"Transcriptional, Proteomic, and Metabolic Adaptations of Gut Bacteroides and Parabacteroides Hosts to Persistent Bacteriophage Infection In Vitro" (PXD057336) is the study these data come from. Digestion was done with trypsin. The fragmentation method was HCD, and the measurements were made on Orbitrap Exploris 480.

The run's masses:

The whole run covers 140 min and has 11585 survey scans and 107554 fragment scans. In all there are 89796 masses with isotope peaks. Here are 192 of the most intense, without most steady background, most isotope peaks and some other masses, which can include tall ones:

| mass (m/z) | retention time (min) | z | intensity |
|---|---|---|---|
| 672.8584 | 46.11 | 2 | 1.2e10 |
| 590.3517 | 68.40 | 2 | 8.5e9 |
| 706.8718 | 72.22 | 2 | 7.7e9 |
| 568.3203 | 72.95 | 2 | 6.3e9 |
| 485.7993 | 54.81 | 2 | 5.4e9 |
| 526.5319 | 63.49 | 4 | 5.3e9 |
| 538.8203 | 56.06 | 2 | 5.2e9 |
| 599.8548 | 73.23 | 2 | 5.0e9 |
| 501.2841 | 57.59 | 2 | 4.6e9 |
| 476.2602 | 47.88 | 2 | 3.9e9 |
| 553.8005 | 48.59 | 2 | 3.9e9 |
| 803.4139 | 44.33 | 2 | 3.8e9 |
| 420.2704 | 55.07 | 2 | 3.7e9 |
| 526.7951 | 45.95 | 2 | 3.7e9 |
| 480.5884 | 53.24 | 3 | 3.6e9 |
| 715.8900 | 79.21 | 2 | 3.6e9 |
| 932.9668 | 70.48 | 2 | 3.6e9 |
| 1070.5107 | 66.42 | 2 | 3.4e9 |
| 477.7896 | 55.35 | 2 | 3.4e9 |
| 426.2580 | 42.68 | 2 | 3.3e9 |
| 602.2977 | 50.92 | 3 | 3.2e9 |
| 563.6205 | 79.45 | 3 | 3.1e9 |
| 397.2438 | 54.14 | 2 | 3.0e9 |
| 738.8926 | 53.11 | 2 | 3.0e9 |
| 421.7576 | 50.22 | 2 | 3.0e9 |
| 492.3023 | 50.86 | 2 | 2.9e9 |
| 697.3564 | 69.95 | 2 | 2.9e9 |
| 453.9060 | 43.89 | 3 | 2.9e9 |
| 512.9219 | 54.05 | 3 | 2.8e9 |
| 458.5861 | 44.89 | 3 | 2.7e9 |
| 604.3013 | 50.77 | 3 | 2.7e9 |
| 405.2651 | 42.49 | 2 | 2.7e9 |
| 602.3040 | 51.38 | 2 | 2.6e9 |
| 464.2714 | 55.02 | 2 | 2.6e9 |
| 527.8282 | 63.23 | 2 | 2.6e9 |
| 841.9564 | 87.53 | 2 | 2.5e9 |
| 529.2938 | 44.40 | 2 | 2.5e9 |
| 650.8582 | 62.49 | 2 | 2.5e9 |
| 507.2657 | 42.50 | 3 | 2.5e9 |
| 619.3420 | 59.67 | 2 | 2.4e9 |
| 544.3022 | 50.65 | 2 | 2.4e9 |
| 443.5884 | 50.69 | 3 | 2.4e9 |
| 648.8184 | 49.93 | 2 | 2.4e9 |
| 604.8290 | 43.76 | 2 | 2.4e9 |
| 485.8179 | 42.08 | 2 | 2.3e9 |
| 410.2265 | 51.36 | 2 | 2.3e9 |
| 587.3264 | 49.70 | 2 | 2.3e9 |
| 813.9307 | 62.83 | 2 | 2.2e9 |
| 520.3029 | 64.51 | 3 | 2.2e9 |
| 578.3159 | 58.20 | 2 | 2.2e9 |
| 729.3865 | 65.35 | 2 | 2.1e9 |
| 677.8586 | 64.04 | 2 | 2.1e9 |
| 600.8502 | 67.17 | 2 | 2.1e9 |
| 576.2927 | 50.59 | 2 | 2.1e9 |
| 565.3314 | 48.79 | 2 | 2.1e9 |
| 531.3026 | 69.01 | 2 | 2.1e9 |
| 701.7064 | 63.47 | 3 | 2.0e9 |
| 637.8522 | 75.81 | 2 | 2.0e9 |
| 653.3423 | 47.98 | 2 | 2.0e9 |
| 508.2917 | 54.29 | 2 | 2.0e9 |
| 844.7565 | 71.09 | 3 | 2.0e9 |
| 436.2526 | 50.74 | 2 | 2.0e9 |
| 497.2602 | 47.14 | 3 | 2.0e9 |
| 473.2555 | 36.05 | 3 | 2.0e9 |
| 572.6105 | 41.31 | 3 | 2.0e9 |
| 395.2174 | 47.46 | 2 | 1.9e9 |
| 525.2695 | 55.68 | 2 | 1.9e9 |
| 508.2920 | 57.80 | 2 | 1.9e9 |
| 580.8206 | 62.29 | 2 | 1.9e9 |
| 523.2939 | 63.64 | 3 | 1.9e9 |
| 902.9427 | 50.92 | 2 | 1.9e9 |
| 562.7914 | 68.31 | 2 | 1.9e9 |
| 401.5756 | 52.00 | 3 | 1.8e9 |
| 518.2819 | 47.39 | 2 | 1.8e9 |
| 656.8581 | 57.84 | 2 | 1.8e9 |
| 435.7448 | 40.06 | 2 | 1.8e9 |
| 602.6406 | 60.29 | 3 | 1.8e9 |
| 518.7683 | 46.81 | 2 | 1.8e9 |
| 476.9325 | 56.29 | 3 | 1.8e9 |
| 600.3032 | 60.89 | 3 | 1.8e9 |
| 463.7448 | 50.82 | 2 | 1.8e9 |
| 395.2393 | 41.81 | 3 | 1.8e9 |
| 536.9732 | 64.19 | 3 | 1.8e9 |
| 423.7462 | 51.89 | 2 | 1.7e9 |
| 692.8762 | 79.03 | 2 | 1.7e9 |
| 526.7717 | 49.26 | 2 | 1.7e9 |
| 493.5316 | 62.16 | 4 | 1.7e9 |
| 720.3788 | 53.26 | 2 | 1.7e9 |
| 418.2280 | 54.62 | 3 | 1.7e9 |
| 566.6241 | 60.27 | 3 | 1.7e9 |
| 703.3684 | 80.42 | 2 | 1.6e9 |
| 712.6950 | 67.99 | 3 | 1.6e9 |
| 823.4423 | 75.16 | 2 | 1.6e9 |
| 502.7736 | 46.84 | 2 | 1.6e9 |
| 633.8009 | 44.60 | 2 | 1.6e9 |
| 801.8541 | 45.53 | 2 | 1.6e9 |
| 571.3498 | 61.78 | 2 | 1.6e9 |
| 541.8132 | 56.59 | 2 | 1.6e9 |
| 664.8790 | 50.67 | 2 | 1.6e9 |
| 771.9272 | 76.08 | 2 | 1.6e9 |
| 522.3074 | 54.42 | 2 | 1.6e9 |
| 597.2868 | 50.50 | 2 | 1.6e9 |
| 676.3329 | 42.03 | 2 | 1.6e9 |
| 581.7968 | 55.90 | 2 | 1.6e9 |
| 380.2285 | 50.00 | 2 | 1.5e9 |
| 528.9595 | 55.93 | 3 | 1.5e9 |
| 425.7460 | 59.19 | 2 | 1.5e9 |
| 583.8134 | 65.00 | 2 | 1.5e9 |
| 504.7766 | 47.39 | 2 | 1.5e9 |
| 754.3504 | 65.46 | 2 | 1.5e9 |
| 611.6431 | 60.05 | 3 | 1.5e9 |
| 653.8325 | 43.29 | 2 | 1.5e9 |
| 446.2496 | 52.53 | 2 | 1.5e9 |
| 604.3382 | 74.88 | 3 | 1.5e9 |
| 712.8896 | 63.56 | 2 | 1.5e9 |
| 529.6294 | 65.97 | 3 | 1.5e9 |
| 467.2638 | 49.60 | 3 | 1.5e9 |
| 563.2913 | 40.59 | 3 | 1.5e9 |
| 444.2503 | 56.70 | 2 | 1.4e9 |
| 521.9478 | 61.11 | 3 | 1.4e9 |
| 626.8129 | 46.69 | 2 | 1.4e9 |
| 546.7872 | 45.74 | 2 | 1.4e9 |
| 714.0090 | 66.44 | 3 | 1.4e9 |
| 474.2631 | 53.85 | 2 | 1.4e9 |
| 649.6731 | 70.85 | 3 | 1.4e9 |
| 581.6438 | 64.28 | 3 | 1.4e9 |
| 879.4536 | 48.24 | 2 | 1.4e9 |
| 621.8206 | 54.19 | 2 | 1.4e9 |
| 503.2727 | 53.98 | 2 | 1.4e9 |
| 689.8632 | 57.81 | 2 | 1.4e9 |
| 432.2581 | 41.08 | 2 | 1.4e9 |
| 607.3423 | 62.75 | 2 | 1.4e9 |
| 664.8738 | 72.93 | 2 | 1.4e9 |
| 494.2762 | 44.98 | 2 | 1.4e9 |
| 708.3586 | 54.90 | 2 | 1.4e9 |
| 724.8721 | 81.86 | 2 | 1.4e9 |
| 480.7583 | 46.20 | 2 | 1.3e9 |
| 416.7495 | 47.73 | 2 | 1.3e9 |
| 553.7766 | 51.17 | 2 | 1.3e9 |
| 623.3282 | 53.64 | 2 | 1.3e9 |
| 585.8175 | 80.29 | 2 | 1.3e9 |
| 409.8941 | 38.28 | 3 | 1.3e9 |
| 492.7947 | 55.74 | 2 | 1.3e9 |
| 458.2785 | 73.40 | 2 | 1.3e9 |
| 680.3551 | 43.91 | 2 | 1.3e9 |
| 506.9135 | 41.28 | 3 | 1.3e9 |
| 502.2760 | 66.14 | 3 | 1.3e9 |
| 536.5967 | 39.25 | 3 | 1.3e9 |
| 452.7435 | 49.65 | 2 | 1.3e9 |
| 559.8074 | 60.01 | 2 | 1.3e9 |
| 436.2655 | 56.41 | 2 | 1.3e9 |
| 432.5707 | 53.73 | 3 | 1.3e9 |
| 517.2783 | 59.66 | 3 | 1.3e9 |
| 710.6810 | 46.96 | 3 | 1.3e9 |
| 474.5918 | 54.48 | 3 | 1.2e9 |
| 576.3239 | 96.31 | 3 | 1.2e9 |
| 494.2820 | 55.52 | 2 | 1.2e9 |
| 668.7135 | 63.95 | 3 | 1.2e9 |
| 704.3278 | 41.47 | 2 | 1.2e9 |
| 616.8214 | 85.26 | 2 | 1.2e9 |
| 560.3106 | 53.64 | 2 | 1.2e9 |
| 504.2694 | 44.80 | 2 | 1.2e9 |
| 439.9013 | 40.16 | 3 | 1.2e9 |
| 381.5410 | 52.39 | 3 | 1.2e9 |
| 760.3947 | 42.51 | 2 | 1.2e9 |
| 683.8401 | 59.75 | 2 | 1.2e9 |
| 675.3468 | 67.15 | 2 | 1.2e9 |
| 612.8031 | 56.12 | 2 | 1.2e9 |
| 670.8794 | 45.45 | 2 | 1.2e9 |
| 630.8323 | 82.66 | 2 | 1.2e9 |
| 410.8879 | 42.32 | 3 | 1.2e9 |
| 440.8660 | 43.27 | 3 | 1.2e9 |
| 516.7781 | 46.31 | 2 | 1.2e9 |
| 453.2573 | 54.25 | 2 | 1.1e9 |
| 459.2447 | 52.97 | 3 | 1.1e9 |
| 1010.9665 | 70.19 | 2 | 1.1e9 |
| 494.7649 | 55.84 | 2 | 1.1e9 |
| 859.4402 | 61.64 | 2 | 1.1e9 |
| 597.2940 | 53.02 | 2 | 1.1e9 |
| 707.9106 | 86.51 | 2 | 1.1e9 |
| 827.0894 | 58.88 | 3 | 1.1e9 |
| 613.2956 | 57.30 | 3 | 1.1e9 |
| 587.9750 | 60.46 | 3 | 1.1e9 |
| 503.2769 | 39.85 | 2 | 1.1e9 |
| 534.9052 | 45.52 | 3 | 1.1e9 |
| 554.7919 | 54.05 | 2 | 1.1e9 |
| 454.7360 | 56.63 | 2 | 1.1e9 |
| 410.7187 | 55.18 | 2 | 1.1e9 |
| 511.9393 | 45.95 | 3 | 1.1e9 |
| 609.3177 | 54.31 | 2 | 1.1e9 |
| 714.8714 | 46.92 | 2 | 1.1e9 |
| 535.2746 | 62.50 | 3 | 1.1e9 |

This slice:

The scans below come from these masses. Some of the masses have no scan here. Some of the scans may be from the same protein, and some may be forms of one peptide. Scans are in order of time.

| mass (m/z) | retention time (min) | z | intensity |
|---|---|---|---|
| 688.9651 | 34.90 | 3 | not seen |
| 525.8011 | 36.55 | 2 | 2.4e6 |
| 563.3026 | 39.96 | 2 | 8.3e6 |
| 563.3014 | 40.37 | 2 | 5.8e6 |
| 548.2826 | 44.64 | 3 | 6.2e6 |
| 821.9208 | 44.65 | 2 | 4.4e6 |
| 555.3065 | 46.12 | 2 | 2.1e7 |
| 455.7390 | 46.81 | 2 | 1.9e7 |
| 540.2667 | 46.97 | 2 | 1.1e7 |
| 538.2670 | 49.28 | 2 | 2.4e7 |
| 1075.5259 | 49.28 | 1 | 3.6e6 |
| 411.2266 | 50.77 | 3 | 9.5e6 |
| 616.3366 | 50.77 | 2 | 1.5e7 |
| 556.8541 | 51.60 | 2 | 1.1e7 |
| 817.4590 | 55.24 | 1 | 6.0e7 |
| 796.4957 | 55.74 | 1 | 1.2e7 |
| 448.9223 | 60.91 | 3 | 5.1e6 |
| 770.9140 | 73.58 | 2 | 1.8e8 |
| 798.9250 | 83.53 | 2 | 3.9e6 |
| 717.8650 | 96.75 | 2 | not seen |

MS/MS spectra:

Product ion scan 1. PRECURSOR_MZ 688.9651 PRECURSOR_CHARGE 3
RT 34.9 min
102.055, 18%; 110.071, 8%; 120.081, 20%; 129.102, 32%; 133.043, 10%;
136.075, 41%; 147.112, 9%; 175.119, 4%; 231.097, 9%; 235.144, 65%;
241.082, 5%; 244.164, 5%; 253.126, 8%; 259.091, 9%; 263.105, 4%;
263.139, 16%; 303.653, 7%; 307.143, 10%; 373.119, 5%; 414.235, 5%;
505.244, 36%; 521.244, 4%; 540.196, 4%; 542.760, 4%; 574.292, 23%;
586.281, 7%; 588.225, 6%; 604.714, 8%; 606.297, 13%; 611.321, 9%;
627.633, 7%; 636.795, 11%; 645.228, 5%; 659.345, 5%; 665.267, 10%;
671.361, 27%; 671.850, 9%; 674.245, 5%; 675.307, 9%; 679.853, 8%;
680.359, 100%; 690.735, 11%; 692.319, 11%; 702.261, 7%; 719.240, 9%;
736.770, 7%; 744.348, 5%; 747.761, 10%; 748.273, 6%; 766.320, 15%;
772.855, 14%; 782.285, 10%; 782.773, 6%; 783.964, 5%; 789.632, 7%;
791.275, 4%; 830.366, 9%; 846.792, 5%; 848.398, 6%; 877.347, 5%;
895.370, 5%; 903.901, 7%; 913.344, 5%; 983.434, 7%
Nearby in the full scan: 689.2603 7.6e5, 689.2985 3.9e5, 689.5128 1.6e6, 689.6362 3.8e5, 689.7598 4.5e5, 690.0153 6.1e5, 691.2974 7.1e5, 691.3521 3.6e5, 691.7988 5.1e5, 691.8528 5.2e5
Ions assigned:
m/z 574.292: y5
m/z 120.081: F immonium
m/z 102.055: a1
m/z 772.855: y15(2+)
m/z 636.795: y12(2+)
m/z 692.319: y13-NH3(2+)
m/z 259.091: b2
m/z 830.366: y16(2+)
m/z 231.097: a2
m/z 110.071: H immonium
m/z 903.901: y17(2+)
m/z 586.281: y11(2+)
m/z 895.370: b17(2+)
m/z 241.082: b2-H2O
m/z 744.348: y14(2+)
m/z 175.119: y1
m/z 542.760: y10(2+)
Proposed peptide: EEFN(deam)GSQTSTGNTHPSNTR
Probability: 99%
Other candidates: none
From: TonB dependent receptor (BILFYP9_04037, A0A6N2X0C8, Bacteroides intestinalis)

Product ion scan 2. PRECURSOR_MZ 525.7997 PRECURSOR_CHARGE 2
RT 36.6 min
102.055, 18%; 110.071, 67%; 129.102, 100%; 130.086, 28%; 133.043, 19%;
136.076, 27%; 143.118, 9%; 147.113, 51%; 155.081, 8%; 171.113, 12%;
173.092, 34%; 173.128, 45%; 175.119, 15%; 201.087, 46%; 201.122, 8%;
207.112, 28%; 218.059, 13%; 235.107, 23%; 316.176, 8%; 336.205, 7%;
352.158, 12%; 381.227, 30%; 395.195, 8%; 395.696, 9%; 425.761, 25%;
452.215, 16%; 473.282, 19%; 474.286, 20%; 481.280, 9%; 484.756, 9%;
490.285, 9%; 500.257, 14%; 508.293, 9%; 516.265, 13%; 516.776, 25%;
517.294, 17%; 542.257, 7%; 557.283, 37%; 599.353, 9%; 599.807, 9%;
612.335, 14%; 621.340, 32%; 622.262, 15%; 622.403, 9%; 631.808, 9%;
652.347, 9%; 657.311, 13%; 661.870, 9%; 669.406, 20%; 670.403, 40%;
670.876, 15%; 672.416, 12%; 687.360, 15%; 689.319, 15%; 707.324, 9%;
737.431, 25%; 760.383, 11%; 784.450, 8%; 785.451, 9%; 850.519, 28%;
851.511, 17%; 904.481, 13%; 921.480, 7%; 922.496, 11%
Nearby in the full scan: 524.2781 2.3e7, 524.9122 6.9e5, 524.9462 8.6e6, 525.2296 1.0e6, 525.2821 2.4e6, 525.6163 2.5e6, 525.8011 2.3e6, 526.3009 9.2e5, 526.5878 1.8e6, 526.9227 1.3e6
Ions assigned:
m/z 129.102: y1-H2O
m/z 110.071: H immonium
m/z 147.113: y1
m/z 201.087: b2
m/z 557.283: b5
m/z 173.092: a2
m/z 381.227: y3
m/z 130.086: y1-NH3
m/z 850.519: y7
m/z 425.761: y7(2+)
m/z 737.431: y6
m/z 102.055: E immonium
m/z 517.294: prec-NH3(2+)
m/z 904.481: b8
m/z 490.285: y8(2+)
m/z 481.280: y8-H2O(2+)
m/z 622.403: y5
Proposed peptide: AELDKLPHK
Probability: 99%
Other candidates: none
From: Indolepyruvate oxidoreductase subunit beta (DWX27_06605, A0AAQ0RU46, Bacteroides intestinalis)

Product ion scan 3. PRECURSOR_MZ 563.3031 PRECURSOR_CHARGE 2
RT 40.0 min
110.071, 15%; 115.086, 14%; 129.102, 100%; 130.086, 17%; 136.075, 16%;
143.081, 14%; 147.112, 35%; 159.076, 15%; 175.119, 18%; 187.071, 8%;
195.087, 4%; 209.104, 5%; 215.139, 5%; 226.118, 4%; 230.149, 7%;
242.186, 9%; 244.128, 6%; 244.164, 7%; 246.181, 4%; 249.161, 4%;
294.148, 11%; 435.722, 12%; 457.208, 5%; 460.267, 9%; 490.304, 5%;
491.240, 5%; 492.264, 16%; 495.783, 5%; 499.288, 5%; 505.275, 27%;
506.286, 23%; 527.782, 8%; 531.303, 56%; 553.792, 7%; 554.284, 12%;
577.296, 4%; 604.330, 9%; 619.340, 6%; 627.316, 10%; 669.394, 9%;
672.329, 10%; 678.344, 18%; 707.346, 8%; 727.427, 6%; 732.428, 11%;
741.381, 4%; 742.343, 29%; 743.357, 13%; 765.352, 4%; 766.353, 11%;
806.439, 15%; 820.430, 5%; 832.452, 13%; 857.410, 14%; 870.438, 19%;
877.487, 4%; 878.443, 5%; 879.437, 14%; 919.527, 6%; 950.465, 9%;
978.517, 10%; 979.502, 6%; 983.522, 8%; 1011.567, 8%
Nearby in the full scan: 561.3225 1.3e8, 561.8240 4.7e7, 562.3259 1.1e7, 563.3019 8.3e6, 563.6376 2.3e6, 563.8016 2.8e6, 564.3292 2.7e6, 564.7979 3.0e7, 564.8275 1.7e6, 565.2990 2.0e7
Ions assigned:
m/z 129.102: y1-H2O
m/z 531.303: prec-CH4SO(2+)
m/z 147.112: y1
m/z 742.343: y6
m/z 870.438: y7
m/z 678.344: y6-CH4SO
m/z 130.086: y1-NH3
m/z 492.264: y8(2+)
m/z 136.075: Y immonium
m/z 806.439: y7-CH4SO
m/z 115.086: a2
m/z 143.081: b2
m/z 832.452: b8
m/z 435.722: y7(2+)
m/z 294.148: y2
m/z 627.316: y5
m/z 669.394: b7
m/z 460.267: y8-CH4SO(2+)
m/z 983.522: y8
m/z 527.782: y9(2+)
m/z 230.149: y2-CH4SO
m/z 919.527: y8-CH4SO
m/z 495.783: y9-CH4SO(2+)
m/z 457.208: y3
m/z 499.288: b5
Proposed peptide: AALKDGLYM(ox)K
Probability: 99%
Other candidates: none
From: Indolepyruvate oxidoreductase subunit beta (DWX27_06605, A0AAQ0RU46, Bacteroides intestinalis)

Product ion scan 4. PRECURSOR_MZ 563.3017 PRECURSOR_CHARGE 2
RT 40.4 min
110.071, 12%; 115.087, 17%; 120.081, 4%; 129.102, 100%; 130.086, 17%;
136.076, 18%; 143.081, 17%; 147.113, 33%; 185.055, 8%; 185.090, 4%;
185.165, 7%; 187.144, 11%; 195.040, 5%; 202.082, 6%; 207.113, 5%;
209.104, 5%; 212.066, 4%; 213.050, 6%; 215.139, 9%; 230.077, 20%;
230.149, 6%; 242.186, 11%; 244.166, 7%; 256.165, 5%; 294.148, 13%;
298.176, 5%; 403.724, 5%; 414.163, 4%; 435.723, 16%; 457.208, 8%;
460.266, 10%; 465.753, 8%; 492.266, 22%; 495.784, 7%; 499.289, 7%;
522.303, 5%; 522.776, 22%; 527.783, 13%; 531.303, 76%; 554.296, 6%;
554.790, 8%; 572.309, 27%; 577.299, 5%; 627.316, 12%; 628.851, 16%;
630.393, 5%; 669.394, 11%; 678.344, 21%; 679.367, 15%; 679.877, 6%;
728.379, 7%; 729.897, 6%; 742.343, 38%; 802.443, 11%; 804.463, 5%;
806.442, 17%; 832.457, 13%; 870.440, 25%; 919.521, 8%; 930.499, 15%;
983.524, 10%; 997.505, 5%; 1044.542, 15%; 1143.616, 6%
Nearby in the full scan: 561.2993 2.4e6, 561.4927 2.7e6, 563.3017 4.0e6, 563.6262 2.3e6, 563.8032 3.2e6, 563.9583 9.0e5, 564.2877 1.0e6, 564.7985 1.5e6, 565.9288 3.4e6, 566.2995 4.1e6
Same precursor as scan 3 and at about the same time. Recurring here: scan 3's y3, y5, y6, y7, y7(2+), y8, y8(2+) and y9(2+).
Ions assigned:
m/z 129.102: y1-H2O
m/z 531.303: prec-CH4SO(2+)
m/z 742.343: y6
m/z 147.113: y1
m/z 870.440: y7
m/z 492.266: y8(2+)
m/z 678.344: y6-CH4SO
m/z 136.076: Y immonium
m/z 143.081: b2
m/z 806.442: y7-CH4SO
m/z 115.087: a2
m/z 130.086: y1-NH3
m/z 435.723: y7(2+)
m/z 832.457: b8
m/z 294.148: y2
m/z 527.783: y9(2+)
m/z 627.316: y5
m/z 669.394: b7
m/z 983.524: y8
m/z 460.266: y8-CH4SO(2+)
m/z 554.790: prec-NH3(2+)
m/z 919.521: y8-CH4SO
m/z 457.208: y3
m/z 495.784: y9-CH4SO(2+)
m/z 499.289: b5
m/z 230.149: y2-CH4SO
m/z 554.296: prec-H2O(2+)
m/z 256.165: b3
m/z 804.463: a8
m/z 403.724: y7-CH4SO(2+)
Proposed peptide: AALKDGLYM(ox)K
Probability: 99%
Other candidates: none
From: Indolepyruvate oxidoreductase subunit beta (DWX27_06605, A0AAQ0RU46, Bacteroides intestinalis)
Probable second peptide in the scan: DNTTIVNGAGDKQNIK (3+), giving b2 230.077, y5 630.393, y7 802.443, y9 930.499, y10 1044.542, y11 1143.616

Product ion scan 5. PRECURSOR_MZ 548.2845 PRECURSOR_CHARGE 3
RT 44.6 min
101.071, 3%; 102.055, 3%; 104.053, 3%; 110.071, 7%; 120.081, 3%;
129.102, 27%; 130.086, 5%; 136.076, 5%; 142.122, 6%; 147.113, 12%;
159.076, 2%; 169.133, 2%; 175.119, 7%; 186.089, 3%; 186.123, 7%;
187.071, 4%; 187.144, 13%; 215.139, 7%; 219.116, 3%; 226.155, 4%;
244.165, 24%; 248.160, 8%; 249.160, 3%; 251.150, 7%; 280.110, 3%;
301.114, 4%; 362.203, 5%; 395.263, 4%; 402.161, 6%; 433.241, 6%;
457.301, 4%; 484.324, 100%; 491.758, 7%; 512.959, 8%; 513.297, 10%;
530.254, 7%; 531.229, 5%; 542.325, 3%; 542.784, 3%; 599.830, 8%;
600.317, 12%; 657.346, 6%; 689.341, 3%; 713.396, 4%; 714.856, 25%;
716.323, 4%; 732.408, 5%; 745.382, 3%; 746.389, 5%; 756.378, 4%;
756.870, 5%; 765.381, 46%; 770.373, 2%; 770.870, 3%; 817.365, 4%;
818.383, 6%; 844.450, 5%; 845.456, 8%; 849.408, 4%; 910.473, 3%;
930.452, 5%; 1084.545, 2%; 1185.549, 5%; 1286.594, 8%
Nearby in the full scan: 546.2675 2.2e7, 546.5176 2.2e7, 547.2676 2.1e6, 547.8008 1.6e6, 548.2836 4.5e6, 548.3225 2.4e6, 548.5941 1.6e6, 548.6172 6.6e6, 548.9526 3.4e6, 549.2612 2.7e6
Ions assigned:
m/z 484.324: internal-RTII
m/z 765.381: y14(2+)
m/z 129.102: y1-H2O
m/z 714.856: y13(2+)
m/z 244.165: y2
m/z 187.144: a2
m/z 147.113: y1
m/z 599.830: y11(2+)
m/z 215.139: b2
m/z 657.346: y12(2+)
m/z 930.452: b8
m/z 130.086: y1-NH3
m/z 756.870: y14-NH3(2+)
m/z 713.396: y7
m/z 226.155: y2-H2O
m/z 817.365: b7
m/z 716.323: b6
m/z 756.378: y14-H2O(2+)
m/z 101.071: Q immonium
Proposed peptide: ITDDDRTIIGNGQPK
Probability: 99%
Other candidates: none
From: TonB dependent receptor (BILFYP9_04037, A0A6N2X0C8, Bacteroides intestinalis)

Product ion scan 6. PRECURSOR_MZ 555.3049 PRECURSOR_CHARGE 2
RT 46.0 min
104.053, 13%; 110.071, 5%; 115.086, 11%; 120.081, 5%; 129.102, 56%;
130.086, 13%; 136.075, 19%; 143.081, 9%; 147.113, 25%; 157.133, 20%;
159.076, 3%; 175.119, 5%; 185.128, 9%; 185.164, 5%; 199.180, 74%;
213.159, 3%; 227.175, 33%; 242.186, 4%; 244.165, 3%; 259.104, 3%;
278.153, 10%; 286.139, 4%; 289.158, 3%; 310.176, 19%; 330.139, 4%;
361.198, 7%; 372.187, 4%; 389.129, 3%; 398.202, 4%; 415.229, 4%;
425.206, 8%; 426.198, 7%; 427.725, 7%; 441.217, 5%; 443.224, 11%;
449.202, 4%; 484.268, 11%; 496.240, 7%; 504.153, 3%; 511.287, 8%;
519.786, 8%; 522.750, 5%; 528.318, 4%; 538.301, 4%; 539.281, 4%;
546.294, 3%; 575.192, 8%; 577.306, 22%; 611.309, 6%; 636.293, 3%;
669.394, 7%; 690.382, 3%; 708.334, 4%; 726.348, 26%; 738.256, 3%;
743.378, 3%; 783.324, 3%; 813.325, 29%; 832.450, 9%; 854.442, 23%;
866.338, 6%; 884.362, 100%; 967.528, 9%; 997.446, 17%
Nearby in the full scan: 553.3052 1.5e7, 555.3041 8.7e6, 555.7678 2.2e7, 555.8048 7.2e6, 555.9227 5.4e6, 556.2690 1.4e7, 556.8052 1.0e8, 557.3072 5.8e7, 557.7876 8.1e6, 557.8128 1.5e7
Against scan 4, the neutral mass is about 15.99 Da lighter. The peaks in common include that scan's b2, b7, b8 and y1. Moved by the same mass, divided by the ion's charge: that scan's y2 to 278.153, y3 to 441.217, y6 to 726.348, y7 to 854.442, y7(2+) to 427.725.
Ions assigned:
m/z 129.102: y1-H2O
m/z 726.348: y6
m/z 147.113: y1
m/z 854.442: y7
m/z 136.075: Y immonium
m/z 130.086: y1-NH3
m/z 104.053: M immonium
m/z 115.086: a2
m/z 484.268: y8(2+)
m/z 278.153: y2
m/z 832.450: b8
m/z 967.528: y8
m/z 143.081: b2
m/z 519.786: y9(2+)
m/z 669.394: b7
m/z 427.725: y7(2+)
m/z 441.217: y3
m/z 539.281: b6-NH3
m/z 708.334: y6-H2O
m/z 286.139: internal-DGL
m/z 538.301: b6-H2O
m/z 449.202: internal-DGLY
m/z 546.294: prec-H2O(2+)
Proposed peptide: AALKDGLYMK
Probability: 99%
Other candidates: none
From: Indolepyruvate oxidoreductase subunit beta (DWX27_06605, A0AAQ0RU46, Bacteroides intestinalis)
Probable second peptide in the scan: LLASDDADYK (2+), giving b2 227.175, y2 310.176, y4 496.240, y7 813.325, y8 884.362, y9 997.446

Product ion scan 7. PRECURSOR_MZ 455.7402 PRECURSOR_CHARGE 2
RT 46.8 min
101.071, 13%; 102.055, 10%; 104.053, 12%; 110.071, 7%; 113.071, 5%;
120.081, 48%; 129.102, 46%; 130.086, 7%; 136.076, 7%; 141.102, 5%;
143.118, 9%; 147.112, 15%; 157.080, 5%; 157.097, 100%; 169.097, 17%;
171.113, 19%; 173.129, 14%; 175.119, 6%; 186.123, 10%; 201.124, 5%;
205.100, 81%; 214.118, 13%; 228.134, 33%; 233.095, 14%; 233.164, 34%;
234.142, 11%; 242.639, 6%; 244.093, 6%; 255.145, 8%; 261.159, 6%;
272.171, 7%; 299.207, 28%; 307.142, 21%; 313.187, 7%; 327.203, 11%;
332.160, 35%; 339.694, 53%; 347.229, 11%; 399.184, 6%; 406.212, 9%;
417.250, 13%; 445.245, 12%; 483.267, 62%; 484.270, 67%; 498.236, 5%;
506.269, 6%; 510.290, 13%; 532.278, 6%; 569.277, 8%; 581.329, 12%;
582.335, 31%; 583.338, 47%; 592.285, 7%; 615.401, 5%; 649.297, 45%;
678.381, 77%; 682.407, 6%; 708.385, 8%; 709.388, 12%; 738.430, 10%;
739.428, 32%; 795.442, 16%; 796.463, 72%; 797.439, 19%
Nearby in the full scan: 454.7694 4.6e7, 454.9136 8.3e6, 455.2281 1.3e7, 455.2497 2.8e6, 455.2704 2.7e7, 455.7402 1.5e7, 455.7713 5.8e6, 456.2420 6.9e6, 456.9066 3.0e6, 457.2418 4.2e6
Ions assigned:
m/z 205.100: a2
m/z 678.381: y6
m/z 339.694: y6(2+)
m/z 129.102: y1-H2O
m/z 332.160: internal-PAY
m/z 147.112: y1
m/z 233.095: b2
m/z 510.290: y4
m/z 445.245: internal-PAYI
m/z 581.329: y5
m/z 104.053: M immonium
m/z 234.142: y2
m/z 347.229: y3
m/z 136.076: Y immonium
m/z 130.086: y1-NH3
m/z 532.278: internal-PAYIS
Proposed peptide: TMPAYISK
Probability: 99%
Other candidates: none
From: TonB dependent receptor (BILFYP9_04037, A0A6N2X0C8, Bacteroides intestinalis)
Probable second peptide in the scan: LGGVVPNPR (2+), giving b2 171.113, y1 175.119, b3 228.134, y2 272.171, b4 327.203, y4 483.267, y5 582.335, y8 795.442

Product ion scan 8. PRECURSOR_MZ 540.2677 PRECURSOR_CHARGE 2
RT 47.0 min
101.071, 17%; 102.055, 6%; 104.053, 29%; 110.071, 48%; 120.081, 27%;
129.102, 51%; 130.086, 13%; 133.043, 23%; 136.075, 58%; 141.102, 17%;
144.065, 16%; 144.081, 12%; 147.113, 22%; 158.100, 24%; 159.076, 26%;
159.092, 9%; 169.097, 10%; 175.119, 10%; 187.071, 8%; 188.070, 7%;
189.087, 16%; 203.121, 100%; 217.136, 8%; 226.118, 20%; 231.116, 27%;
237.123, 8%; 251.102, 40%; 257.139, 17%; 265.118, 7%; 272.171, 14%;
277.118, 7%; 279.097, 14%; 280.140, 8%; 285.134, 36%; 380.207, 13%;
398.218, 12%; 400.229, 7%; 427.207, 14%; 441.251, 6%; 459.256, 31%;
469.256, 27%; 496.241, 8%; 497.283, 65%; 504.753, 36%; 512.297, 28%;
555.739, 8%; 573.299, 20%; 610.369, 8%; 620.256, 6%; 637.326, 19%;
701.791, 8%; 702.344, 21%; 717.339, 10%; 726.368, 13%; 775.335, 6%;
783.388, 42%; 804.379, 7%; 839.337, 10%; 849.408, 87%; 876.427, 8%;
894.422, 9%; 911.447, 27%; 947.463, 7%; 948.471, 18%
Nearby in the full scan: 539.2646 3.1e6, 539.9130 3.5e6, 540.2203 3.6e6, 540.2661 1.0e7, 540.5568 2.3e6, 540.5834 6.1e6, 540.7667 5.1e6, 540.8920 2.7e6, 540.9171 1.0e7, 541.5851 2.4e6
Ions assigned:
m/z 203.121: a2
m/z 849.408: y7
m/z 129.102: y1-H2O
m/z 459.256: y4
m/z 104.053: M immonium
m/z 231.116: b2
m/z 120.081: F immonium
m/z 147.113: y1
m/z 702.344: y6
m/z 573.299: y5
m/z 948.471: y8
m/z 101.071: Q immonium
m/z 130.086: y1-NH3
m/z 102.055: E immonium
Proposed peptide: MVFENPQSK
Probability: 90%
Other candidates: none
From: TonB dependent receptor (BILFYP9_04037, A0A6N2X0C8, Bacteroides intestinalis)

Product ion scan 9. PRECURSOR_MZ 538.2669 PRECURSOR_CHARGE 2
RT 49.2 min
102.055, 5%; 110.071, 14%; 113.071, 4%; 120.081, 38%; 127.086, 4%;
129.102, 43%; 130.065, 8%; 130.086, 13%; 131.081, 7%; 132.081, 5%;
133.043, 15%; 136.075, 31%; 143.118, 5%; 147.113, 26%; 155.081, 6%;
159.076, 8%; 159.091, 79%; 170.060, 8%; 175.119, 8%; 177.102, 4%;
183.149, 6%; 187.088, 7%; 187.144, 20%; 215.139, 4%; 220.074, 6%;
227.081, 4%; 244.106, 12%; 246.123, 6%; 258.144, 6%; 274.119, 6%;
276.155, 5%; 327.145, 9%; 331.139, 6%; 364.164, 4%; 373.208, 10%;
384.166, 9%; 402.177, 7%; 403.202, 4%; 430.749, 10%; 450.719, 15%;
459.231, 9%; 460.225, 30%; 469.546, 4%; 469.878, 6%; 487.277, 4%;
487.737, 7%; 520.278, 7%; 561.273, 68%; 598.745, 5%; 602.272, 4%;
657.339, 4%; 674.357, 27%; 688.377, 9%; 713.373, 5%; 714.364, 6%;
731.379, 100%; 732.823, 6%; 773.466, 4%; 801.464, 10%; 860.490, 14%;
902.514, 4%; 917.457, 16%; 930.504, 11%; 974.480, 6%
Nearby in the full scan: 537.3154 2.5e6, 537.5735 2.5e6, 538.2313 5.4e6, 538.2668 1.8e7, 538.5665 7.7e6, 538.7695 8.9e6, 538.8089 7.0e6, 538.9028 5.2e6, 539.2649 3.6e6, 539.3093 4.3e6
Ions assigned:
m/z 731.379: y7
m/z 159.091: W immonium
m/z 561.273: y5
m/z 460.225: y4
m/z 674.357: y6
m/z 187.144: internal-LT-CO
m/z 917.457: y8
m/z 450.719: y8-NH3(2+)
m/z 244.106: internal-WG
m/z 384.166: b4-H2O
m/z 327.145: b3-H2O
m/z 459.231: y8(2+)
m/z 159.076: b2
m/z 175.119: y1
m/z 131.081: a2
m/z 402.177: b4
m/z 246.123: internal-SW-CO
m/z 274.119: internal-SW
m/z 331.139: internal-SWG
m/z 713.373: y7-H2O
m/z 215.139: internal-LT
m/z 403.202: y3
Proposed peptide: ASWGLTGNNR
Probability: 99%
Other candidates: none
From: TonB dependent receptor (BILFYP9_04037, A0A6N2X0C8, Bacteroides intestinalis)

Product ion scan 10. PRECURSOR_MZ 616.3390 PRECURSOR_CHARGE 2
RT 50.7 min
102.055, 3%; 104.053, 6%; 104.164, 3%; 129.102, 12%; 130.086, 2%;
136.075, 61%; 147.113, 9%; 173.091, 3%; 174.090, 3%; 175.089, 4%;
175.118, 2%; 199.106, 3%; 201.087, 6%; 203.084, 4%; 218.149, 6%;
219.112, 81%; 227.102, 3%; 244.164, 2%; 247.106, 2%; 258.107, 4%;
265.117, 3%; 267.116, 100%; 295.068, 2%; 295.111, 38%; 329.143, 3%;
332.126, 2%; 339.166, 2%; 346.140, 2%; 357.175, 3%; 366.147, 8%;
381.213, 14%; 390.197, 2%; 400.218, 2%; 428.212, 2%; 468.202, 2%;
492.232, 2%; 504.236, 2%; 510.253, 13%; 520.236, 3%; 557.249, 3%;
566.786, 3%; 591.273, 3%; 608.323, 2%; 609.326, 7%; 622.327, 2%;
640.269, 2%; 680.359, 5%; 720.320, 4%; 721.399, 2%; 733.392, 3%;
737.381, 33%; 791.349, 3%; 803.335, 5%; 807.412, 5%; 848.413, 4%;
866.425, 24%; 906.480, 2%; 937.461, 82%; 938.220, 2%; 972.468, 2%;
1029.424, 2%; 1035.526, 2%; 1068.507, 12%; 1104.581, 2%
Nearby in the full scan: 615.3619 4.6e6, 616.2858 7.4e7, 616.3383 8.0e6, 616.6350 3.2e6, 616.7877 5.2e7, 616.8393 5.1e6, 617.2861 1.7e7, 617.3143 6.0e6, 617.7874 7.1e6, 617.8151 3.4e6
Ions assigned:
m/z 129.102: y1-H2O
m/z 147.113: y1
m/z 104.053: M immonium
m/z 102.055: E immonium
m/z 733.392: y6
m/z 130.086: y1-NH3
m/z 972.468: b9
Proposed peptide: KGEAIVEMNLK
Probability: 90%
Other candidates: none
From: Indolepyruvate oxidoreductase subunit beta (DWX27_06605, A0AAQ0RU46, Bacteroides intestinalis)
Probable second peptide in the scan: YMAEGAVEYAK (2+), giving y2 218.149, b2 295.111, b3 366.147, y3 381.213, y4 510.253, y5 609.326, y6 680.359, y7 737.381, y8 866.425, y9 937.461, y10 1068.507

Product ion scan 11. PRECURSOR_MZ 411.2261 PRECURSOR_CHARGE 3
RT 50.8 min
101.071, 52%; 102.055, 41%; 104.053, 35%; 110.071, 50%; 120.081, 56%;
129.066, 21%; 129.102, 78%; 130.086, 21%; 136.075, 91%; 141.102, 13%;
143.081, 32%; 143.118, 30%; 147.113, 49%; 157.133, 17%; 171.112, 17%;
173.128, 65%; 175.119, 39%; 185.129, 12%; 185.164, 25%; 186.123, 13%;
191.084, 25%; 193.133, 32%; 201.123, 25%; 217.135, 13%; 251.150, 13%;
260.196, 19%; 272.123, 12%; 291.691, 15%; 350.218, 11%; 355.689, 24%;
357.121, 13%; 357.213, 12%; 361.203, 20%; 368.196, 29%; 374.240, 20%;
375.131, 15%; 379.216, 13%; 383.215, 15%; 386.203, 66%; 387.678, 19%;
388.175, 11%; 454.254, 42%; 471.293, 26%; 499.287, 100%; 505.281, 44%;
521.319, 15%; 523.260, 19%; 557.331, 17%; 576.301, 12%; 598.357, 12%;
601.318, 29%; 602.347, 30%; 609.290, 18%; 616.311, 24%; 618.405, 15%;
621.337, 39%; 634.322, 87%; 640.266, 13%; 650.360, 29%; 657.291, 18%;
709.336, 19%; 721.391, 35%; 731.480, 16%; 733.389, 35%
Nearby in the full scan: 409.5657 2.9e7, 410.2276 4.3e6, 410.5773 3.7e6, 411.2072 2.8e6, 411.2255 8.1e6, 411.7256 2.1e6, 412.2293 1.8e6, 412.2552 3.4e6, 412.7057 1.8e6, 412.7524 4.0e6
Ions assigned:
m/z 499.287: b5
m/z 634.322: y5
m/z 129.102: y1-H2O
m/z 386.203: b4
m/z 147.113: y1
m/z 505.281: y4
m/z 102.055: E immonium
m/z 733.389: y6
m/z 104.053: M immonium
m/z 368.196: b4-H2O
m/z 471.293: a5
m/z 355.689: b7-NH3(2+)
m/z 616.311: y5-H2O
m/z 130.086: y1-NH3
m/z 374.240: y3
m/z 260.196: y2
m/z 375.131: internal-EMN
m/z 186.123: b2
m/z 357.121: internal-EMN-H2O
m/z 598.357: b6
m/z 357.213: y3-NH3
Proposed peptide: KGEAIVEMNLK
Probability: 99%
Other candidates: none
From: Indolepyruvate oxidoreductase subunit beta (DWX27_06605, A0AAQ0RU46, Bacteroides intestinalis)

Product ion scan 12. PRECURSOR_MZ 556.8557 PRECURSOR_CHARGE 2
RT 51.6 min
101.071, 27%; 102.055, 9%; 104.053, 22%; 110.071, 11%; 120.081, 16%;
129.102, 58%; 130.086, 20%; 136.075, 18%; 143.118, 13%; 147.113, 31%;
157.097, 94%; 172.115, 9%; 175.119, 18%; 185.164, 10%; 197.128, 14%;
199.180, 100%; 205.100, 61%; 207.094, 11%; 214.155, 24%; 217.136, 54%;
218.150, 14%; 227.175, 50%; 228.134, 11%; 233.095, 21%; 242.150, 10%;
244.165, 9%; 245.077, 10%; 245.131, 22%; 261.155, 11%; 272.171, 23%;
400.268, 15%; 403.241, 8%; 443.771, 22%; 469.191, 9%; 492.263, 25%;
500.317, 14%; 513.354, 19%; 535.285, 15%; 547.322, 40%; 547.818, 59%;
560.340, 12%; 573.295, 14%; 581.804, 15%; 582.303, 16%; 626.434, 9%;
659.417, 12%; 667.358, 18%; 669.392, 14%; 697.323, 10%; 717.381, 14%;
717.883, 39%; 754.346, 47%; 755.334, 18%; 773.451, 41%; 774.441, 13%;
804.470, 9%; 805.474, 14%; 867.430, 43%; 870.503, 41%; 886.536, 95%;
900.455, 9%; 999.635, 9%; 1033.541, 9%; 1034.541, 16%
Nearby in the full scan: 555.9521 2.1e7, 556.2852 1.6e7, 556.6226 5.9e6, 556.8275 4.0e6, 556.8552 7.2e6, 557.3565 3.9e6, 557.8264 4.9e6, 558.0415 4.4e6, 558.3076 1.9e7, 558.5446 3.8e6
Ions assigned:
m/z 199.180: a2
m/z 886.536: y8
m/z 129.102: y1-H2O
m/z 227.175: b2
m/z 773.451: y7
m/z 147.113: y1
m/z 443.771: y8(2+)
m/z 130.086: y1-NH3
m/z 218.150: y2
m/z 500.317: y9(2+)
m/z 560.340: y5
Proposed peptide: IILNVDKVAK
Probability: 75%
Other candidates: ILLNVDKVAK (25%)
The sequence fits with Ile and with Leu.
From: Indolepyruvate oxidoreductase subunit beta (DWX27_06605, A0AAQ0RU46, Bacteroides intestinalis)

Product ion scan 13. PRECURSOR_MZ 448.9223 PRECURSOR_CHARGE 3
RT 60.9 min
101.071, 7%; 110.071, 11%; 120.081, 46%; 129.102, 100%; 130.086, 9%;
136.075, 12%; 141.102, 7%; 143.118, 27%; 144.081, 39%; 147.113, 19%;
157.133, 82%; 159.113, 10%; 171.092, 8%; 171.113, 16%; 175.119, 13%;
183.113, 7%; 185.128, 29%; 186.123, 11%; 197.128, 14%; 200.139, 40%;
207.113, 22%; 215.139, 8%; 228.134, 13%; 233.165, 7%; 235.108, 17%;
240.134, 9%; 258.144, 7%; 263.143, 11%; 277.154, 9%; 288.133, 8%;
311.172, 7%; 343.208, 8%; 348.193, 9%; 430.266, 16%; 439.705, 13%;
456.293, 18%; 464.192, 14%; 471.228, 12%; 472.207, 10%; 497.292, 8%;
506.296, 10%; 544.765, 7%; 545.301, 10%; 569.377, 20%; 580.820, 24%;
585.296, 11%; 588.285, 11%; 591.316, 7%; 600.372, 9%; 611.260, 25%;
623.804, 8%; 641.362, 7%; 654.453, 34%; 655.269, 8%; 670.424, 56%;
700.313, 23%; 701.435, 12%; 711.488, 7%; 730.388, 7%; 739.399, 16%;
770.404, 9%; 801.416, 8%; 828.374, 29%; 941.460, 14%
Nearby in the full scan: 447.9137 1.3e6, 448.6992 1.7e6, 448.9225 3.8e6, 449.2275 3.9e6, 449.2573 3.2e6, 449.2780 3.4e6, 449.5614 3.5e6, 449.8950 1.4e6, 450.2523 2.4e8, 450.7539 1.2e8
Ions assigned:
m/z 157.133: a2
m/z 185.128: b2
m/z 580.820: y11(2+)
m/z 263.143: y2
m/z 545.301: y10(2+)
m/z 641.362: b7
m/z 591.316: y5
Proposed peptide: ALAAGKEIAEKLM
Probability: 90%
Other candidates: none
From: Indolepyruvate oxidoreductase subunit beta (DWX27_06605, A0AAQ0RU46, Bacteroides intestinalis)
Probable second peptide in the scan: VASFLQDIC(cam)HR (3+), giving b2 171.113, y1 175.119, b3 258.144, y3 472.207, y4 585.296, y6 828.374, y7 941.460

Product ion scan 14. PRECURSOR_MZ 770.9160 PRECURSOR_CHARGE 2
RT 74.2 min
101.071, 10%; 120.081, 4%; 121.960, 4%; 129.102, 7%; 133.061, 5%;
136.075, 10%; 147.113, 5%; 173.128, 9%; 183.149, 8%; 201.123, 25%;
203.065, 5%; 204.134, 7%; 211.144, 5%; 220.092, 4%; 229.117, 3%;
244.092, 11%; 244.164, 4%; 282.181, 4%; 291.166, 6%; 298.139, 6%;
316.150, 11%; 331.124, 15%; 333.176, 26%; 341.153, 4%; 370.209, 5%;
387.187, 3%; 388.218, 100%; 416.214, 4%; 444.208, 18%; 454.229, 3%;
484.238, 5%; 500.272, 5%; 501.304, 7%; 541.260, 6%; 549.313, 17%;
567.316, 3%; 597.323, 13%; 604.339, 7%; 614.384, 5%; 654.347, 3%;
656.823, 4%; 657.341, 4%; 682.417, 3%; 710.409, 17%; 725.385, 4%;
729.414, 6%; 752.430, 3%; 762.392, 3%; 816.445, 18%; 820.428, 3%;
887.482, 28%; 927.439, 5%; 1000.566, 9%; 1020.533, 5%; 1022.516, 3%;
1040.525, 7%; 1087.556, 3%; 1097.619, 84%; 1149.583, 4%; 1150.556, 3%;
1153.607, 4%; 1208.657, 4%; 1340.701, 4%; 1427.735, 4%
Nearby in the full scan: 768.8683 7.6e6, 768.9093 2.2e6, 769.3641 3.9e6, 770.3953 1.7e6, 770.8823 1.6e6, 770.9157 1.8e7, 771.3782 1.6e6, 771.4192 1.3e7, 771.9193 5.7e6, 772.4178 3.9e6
Ions assigned:
m/z 388.218: y4
m/z 1097.619: y11
m/z 887.482: y9
m/z 201.123: b2
m/z 816.445: y8
m/z 444.208: b4
m/z 549.313: y11(2+)
m/z 331.124: internal-SDQ
m/z 597.323: internal-PIASDL
m/z 244.092: internal-DQ
m/z 316.150: b3
m/z 101.071: Q immonium
m/z 1000.566: y10
m/z 173.128: a2
m/z 183.149: internal-PI-CO
m/z 129.102: y1-H2O
m/z 1040.525: b10
m/z 204.134: y2
m/z 604.339: y12-H2O(2+)
m/z 501.304: y5
m/z 298.139: b3-H2O
m/z 291.166: y3
m/z 541.260: b5
m/z 729.414: y7
m/z 614.384: y6
m/z 484.238: internal-PIASD
m/z 927.439: b9
m/z 370.209: y4-H2O
m/z 147.113: y1
m/z 203.065: internal-SD
m/z 211.144: internal-PI
m/z 1340.701: y13
m/z 416.214: a4
m/z 1153.607: b11
m/z 282.181: internal-PIA
m/z 1427.735: y14
m/z 1208.657: y12-NH3
m/z 725.385: b7
m/z 454.229: internal-DQPI
m/z 229.117: internal-DL
m/z 654.347: b6
m/z 387.187: internal-IASD
m/z 1022.516: b10-H2O
Proposed peptide: ISDQPIASDLIPSGK
Probability: 99%
Other candidates: none
From: Indolepyruvate oxidoreductase subunit beta (DWX27_06605, A0AAQ0RU46, Bacteroides intestinalis)

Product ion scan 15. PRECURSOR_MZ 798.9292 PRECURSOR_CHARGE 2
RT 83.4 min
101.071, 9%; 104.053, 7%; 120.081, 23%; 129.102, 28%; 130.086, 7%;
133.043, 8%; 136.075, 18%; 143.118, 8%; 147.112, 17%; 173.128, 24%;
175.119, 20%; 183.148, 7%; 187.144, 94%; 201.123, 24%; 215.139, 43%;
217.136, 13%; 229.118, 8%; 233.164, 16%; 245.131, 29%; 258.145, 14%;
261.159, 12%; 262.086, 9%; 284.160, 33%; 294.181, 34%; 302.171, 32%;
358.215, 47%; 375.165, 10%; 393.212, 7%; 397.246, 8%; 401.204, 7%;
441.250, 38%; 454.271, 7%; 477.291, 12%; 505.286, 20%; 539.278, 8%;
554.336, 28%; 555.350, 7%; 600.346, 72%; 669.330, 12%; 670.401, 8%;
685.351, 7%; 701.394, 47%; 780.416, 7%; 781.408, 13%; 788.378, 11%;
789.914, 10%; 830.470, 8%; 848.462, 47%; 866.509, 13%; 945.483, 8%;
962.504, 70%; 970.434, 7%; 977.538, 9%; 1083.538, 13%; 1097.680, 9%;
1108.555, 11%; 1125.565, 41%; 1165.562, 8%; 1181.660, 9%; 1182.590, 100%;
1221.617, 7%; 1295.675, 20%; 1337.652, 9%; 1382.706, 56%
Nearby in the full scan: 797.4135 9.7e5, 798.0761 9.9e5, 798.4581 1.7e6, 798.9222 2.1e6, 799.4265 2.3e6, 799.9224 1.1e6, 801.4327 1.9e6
Ions assigned:
m/z 1182.590: y10
m/z 187.144: a2
m/z 600.346: y5
m/z 962.504: y8
m/z 1382.706: y12
m/z 848.462: y7
m/z 701.394: y6
m/z 215.139: b2
m/z 1125.565: y9
m/z 284.160: b3-H2O
m/z 302.171: b3
m/z 201.123: internal-IS
m/z 173.128: internal-IS-CO
m/z 120.081: F immonium
m/z 175.119: y1
m/z 1295.675: y11
m/z 136.075: Y immonium
m/z 258.145: internal-SLG
m/z 789.914: prec-H2O(2+)
m/z 945.483: y8-NH3
m/z 397.246: b4-H2O
m/z 1165.562: y10-NH3
m/z 454.271: b5-H2O
Proposed peptide: TISLGYNFTPNTLR
Probability: 90%
Other candidates: none
From: TonB dependent receptor (BILFYP9_04037, A0A6N2X0C8, Bacteroides intestinalis)

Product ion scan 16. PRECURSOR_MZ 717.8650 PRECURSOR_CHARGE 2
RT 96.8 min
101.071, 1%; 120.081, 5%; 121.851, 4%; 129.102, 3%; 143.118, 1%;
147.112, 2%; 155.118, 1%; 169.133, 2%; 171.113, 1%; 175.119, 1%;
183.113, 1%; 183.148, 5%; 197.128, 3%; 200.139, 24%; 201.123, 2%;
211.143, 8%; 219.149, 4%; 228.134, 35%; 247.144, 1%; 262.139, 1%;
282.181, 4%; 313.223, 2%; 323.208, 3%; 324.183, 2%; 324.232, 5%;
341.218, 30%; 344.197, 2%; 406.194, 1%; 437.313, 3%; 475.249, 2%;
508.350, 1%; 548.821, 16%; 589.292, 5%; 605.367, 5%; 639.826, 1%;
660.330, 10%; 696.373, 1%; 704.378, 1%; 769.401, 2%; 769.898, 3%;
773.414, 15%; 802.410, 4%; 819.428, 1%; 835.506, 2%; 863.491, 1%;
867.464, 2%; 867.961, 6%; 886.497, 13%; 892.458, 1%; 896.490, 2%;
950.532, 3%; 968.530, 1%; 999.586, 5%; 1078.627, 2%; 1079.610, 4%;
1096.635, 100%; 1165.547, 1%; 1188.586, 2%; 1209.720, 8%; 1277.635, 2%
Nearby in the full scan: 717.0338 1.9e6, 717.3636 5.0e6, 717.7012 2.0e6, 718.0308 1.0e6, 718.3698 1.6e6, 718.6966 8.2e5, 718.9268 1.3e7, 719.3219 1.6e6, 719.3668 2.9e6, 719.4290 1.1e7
Ions assigned: no assignments
Proposed peptide: unknown

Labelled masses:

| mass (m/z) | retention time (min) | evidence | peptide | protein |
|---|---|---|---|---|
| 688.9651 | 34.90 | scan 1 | EEFN(deam)GSQTSTGNTHPSNTR | TonB dependent receptor (A0A6N2X0C8) |
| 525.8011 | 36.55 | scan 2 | AELDKLPHK | Indolepyruvate oxidoreductase subunit beta (A0AAQ0RU46) |
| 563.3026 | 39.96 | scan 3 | AALKDGLYM(ox)K | Indolepyruvate oxidoreductase subunit beta (A0AAQ0RU46) |
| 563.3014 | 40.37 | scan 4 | AALKDGLYM(ox)K | Indolepyruvate oxidoreductase subunit beta (A0AAQ0RU46) |
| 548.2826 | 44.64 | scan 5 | ITDDDRTIIGNGQPK | TonB dependent receptor (A0A6N2X0C8) |
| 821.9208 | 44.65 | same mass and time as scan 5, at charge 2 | ITDDDRTIIGNGQPK | TonB dependent receptor (A0A6N2X0C8) |
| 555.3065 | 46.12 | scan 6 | AALKDGLYMK | Indolepyruvate oxidoreductase subunit beta (A0AAQ0RU46) |
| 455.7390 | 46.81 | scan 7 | TMPAYISK | TonB dependent receptor (A0A6N2X0C8) |
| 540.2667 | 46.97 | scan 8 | MVFENPQSK | TonB dependent receptor (A0A6N2X0C8) |
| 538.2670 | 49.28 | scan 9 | ASWGLTGNNR | TonB dependent receptor (A0A6N2X0C8) |
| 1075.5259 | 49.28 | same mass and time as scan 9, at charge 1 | ASWGLTGNNR | TonB dependent receptor (A0A6N2X0C8) |
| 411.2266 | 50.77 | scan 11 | KGEAIVEMNLK | Indolepyruvate oxidoreductase subunit beta (A0AAQ0RU46) |
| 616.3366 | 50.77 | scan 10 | KGEAIVEMNLK | Indolepyruvate oxidoreductase subunit beta (A0AAQ0RU46) |
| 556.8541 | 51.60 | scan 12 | IILNVDKVAK (I or L uncertain) | Indolepyruvate oxidoreductase subunit beta (A0AAQ0RU46) |
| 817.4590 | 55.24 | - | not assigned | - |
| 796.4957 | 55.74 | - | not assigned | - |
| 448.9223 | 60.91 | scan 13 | ALAAGKEIAEKLM | Indolepyruvate oxidoreductase subunit beta (A0AAQ0RU46) |
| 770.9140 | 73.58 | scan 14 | ISDQPIASDLIPSGK | Indolepyruvate oxidoreductase subunit beta (A0AAQ0RU46) |
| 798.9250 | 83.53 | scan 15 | TISLGYNFTPNTLR | TonB dependent receptor (A0A6N2X0C8) |
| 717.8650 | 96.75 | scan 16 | not assigned | - |

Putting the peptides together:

- Scans 1, 5, 7, 8, 9 and 15: 6 peptides of TonB dependent receptor (BILFYP9_04037, A0A6N2X0C8, Bacteroides intestinalis). These scans cover residues 481-499, 650-659, 811-818, 883-897, 931-939 and 987-1000 of its 1059 residues.
- Scans 2, 3, 4, 6, 10, 11, 12, 13 and 14: 6 peptides of Indolepyruvate oxidoreductase subunit beta (DWX27_06605, A0AAQ0RU46, Bacteroides intestinalis). These scans cover residues 25-34, 54-68, 114-132 and 170-193 of its 193 residues.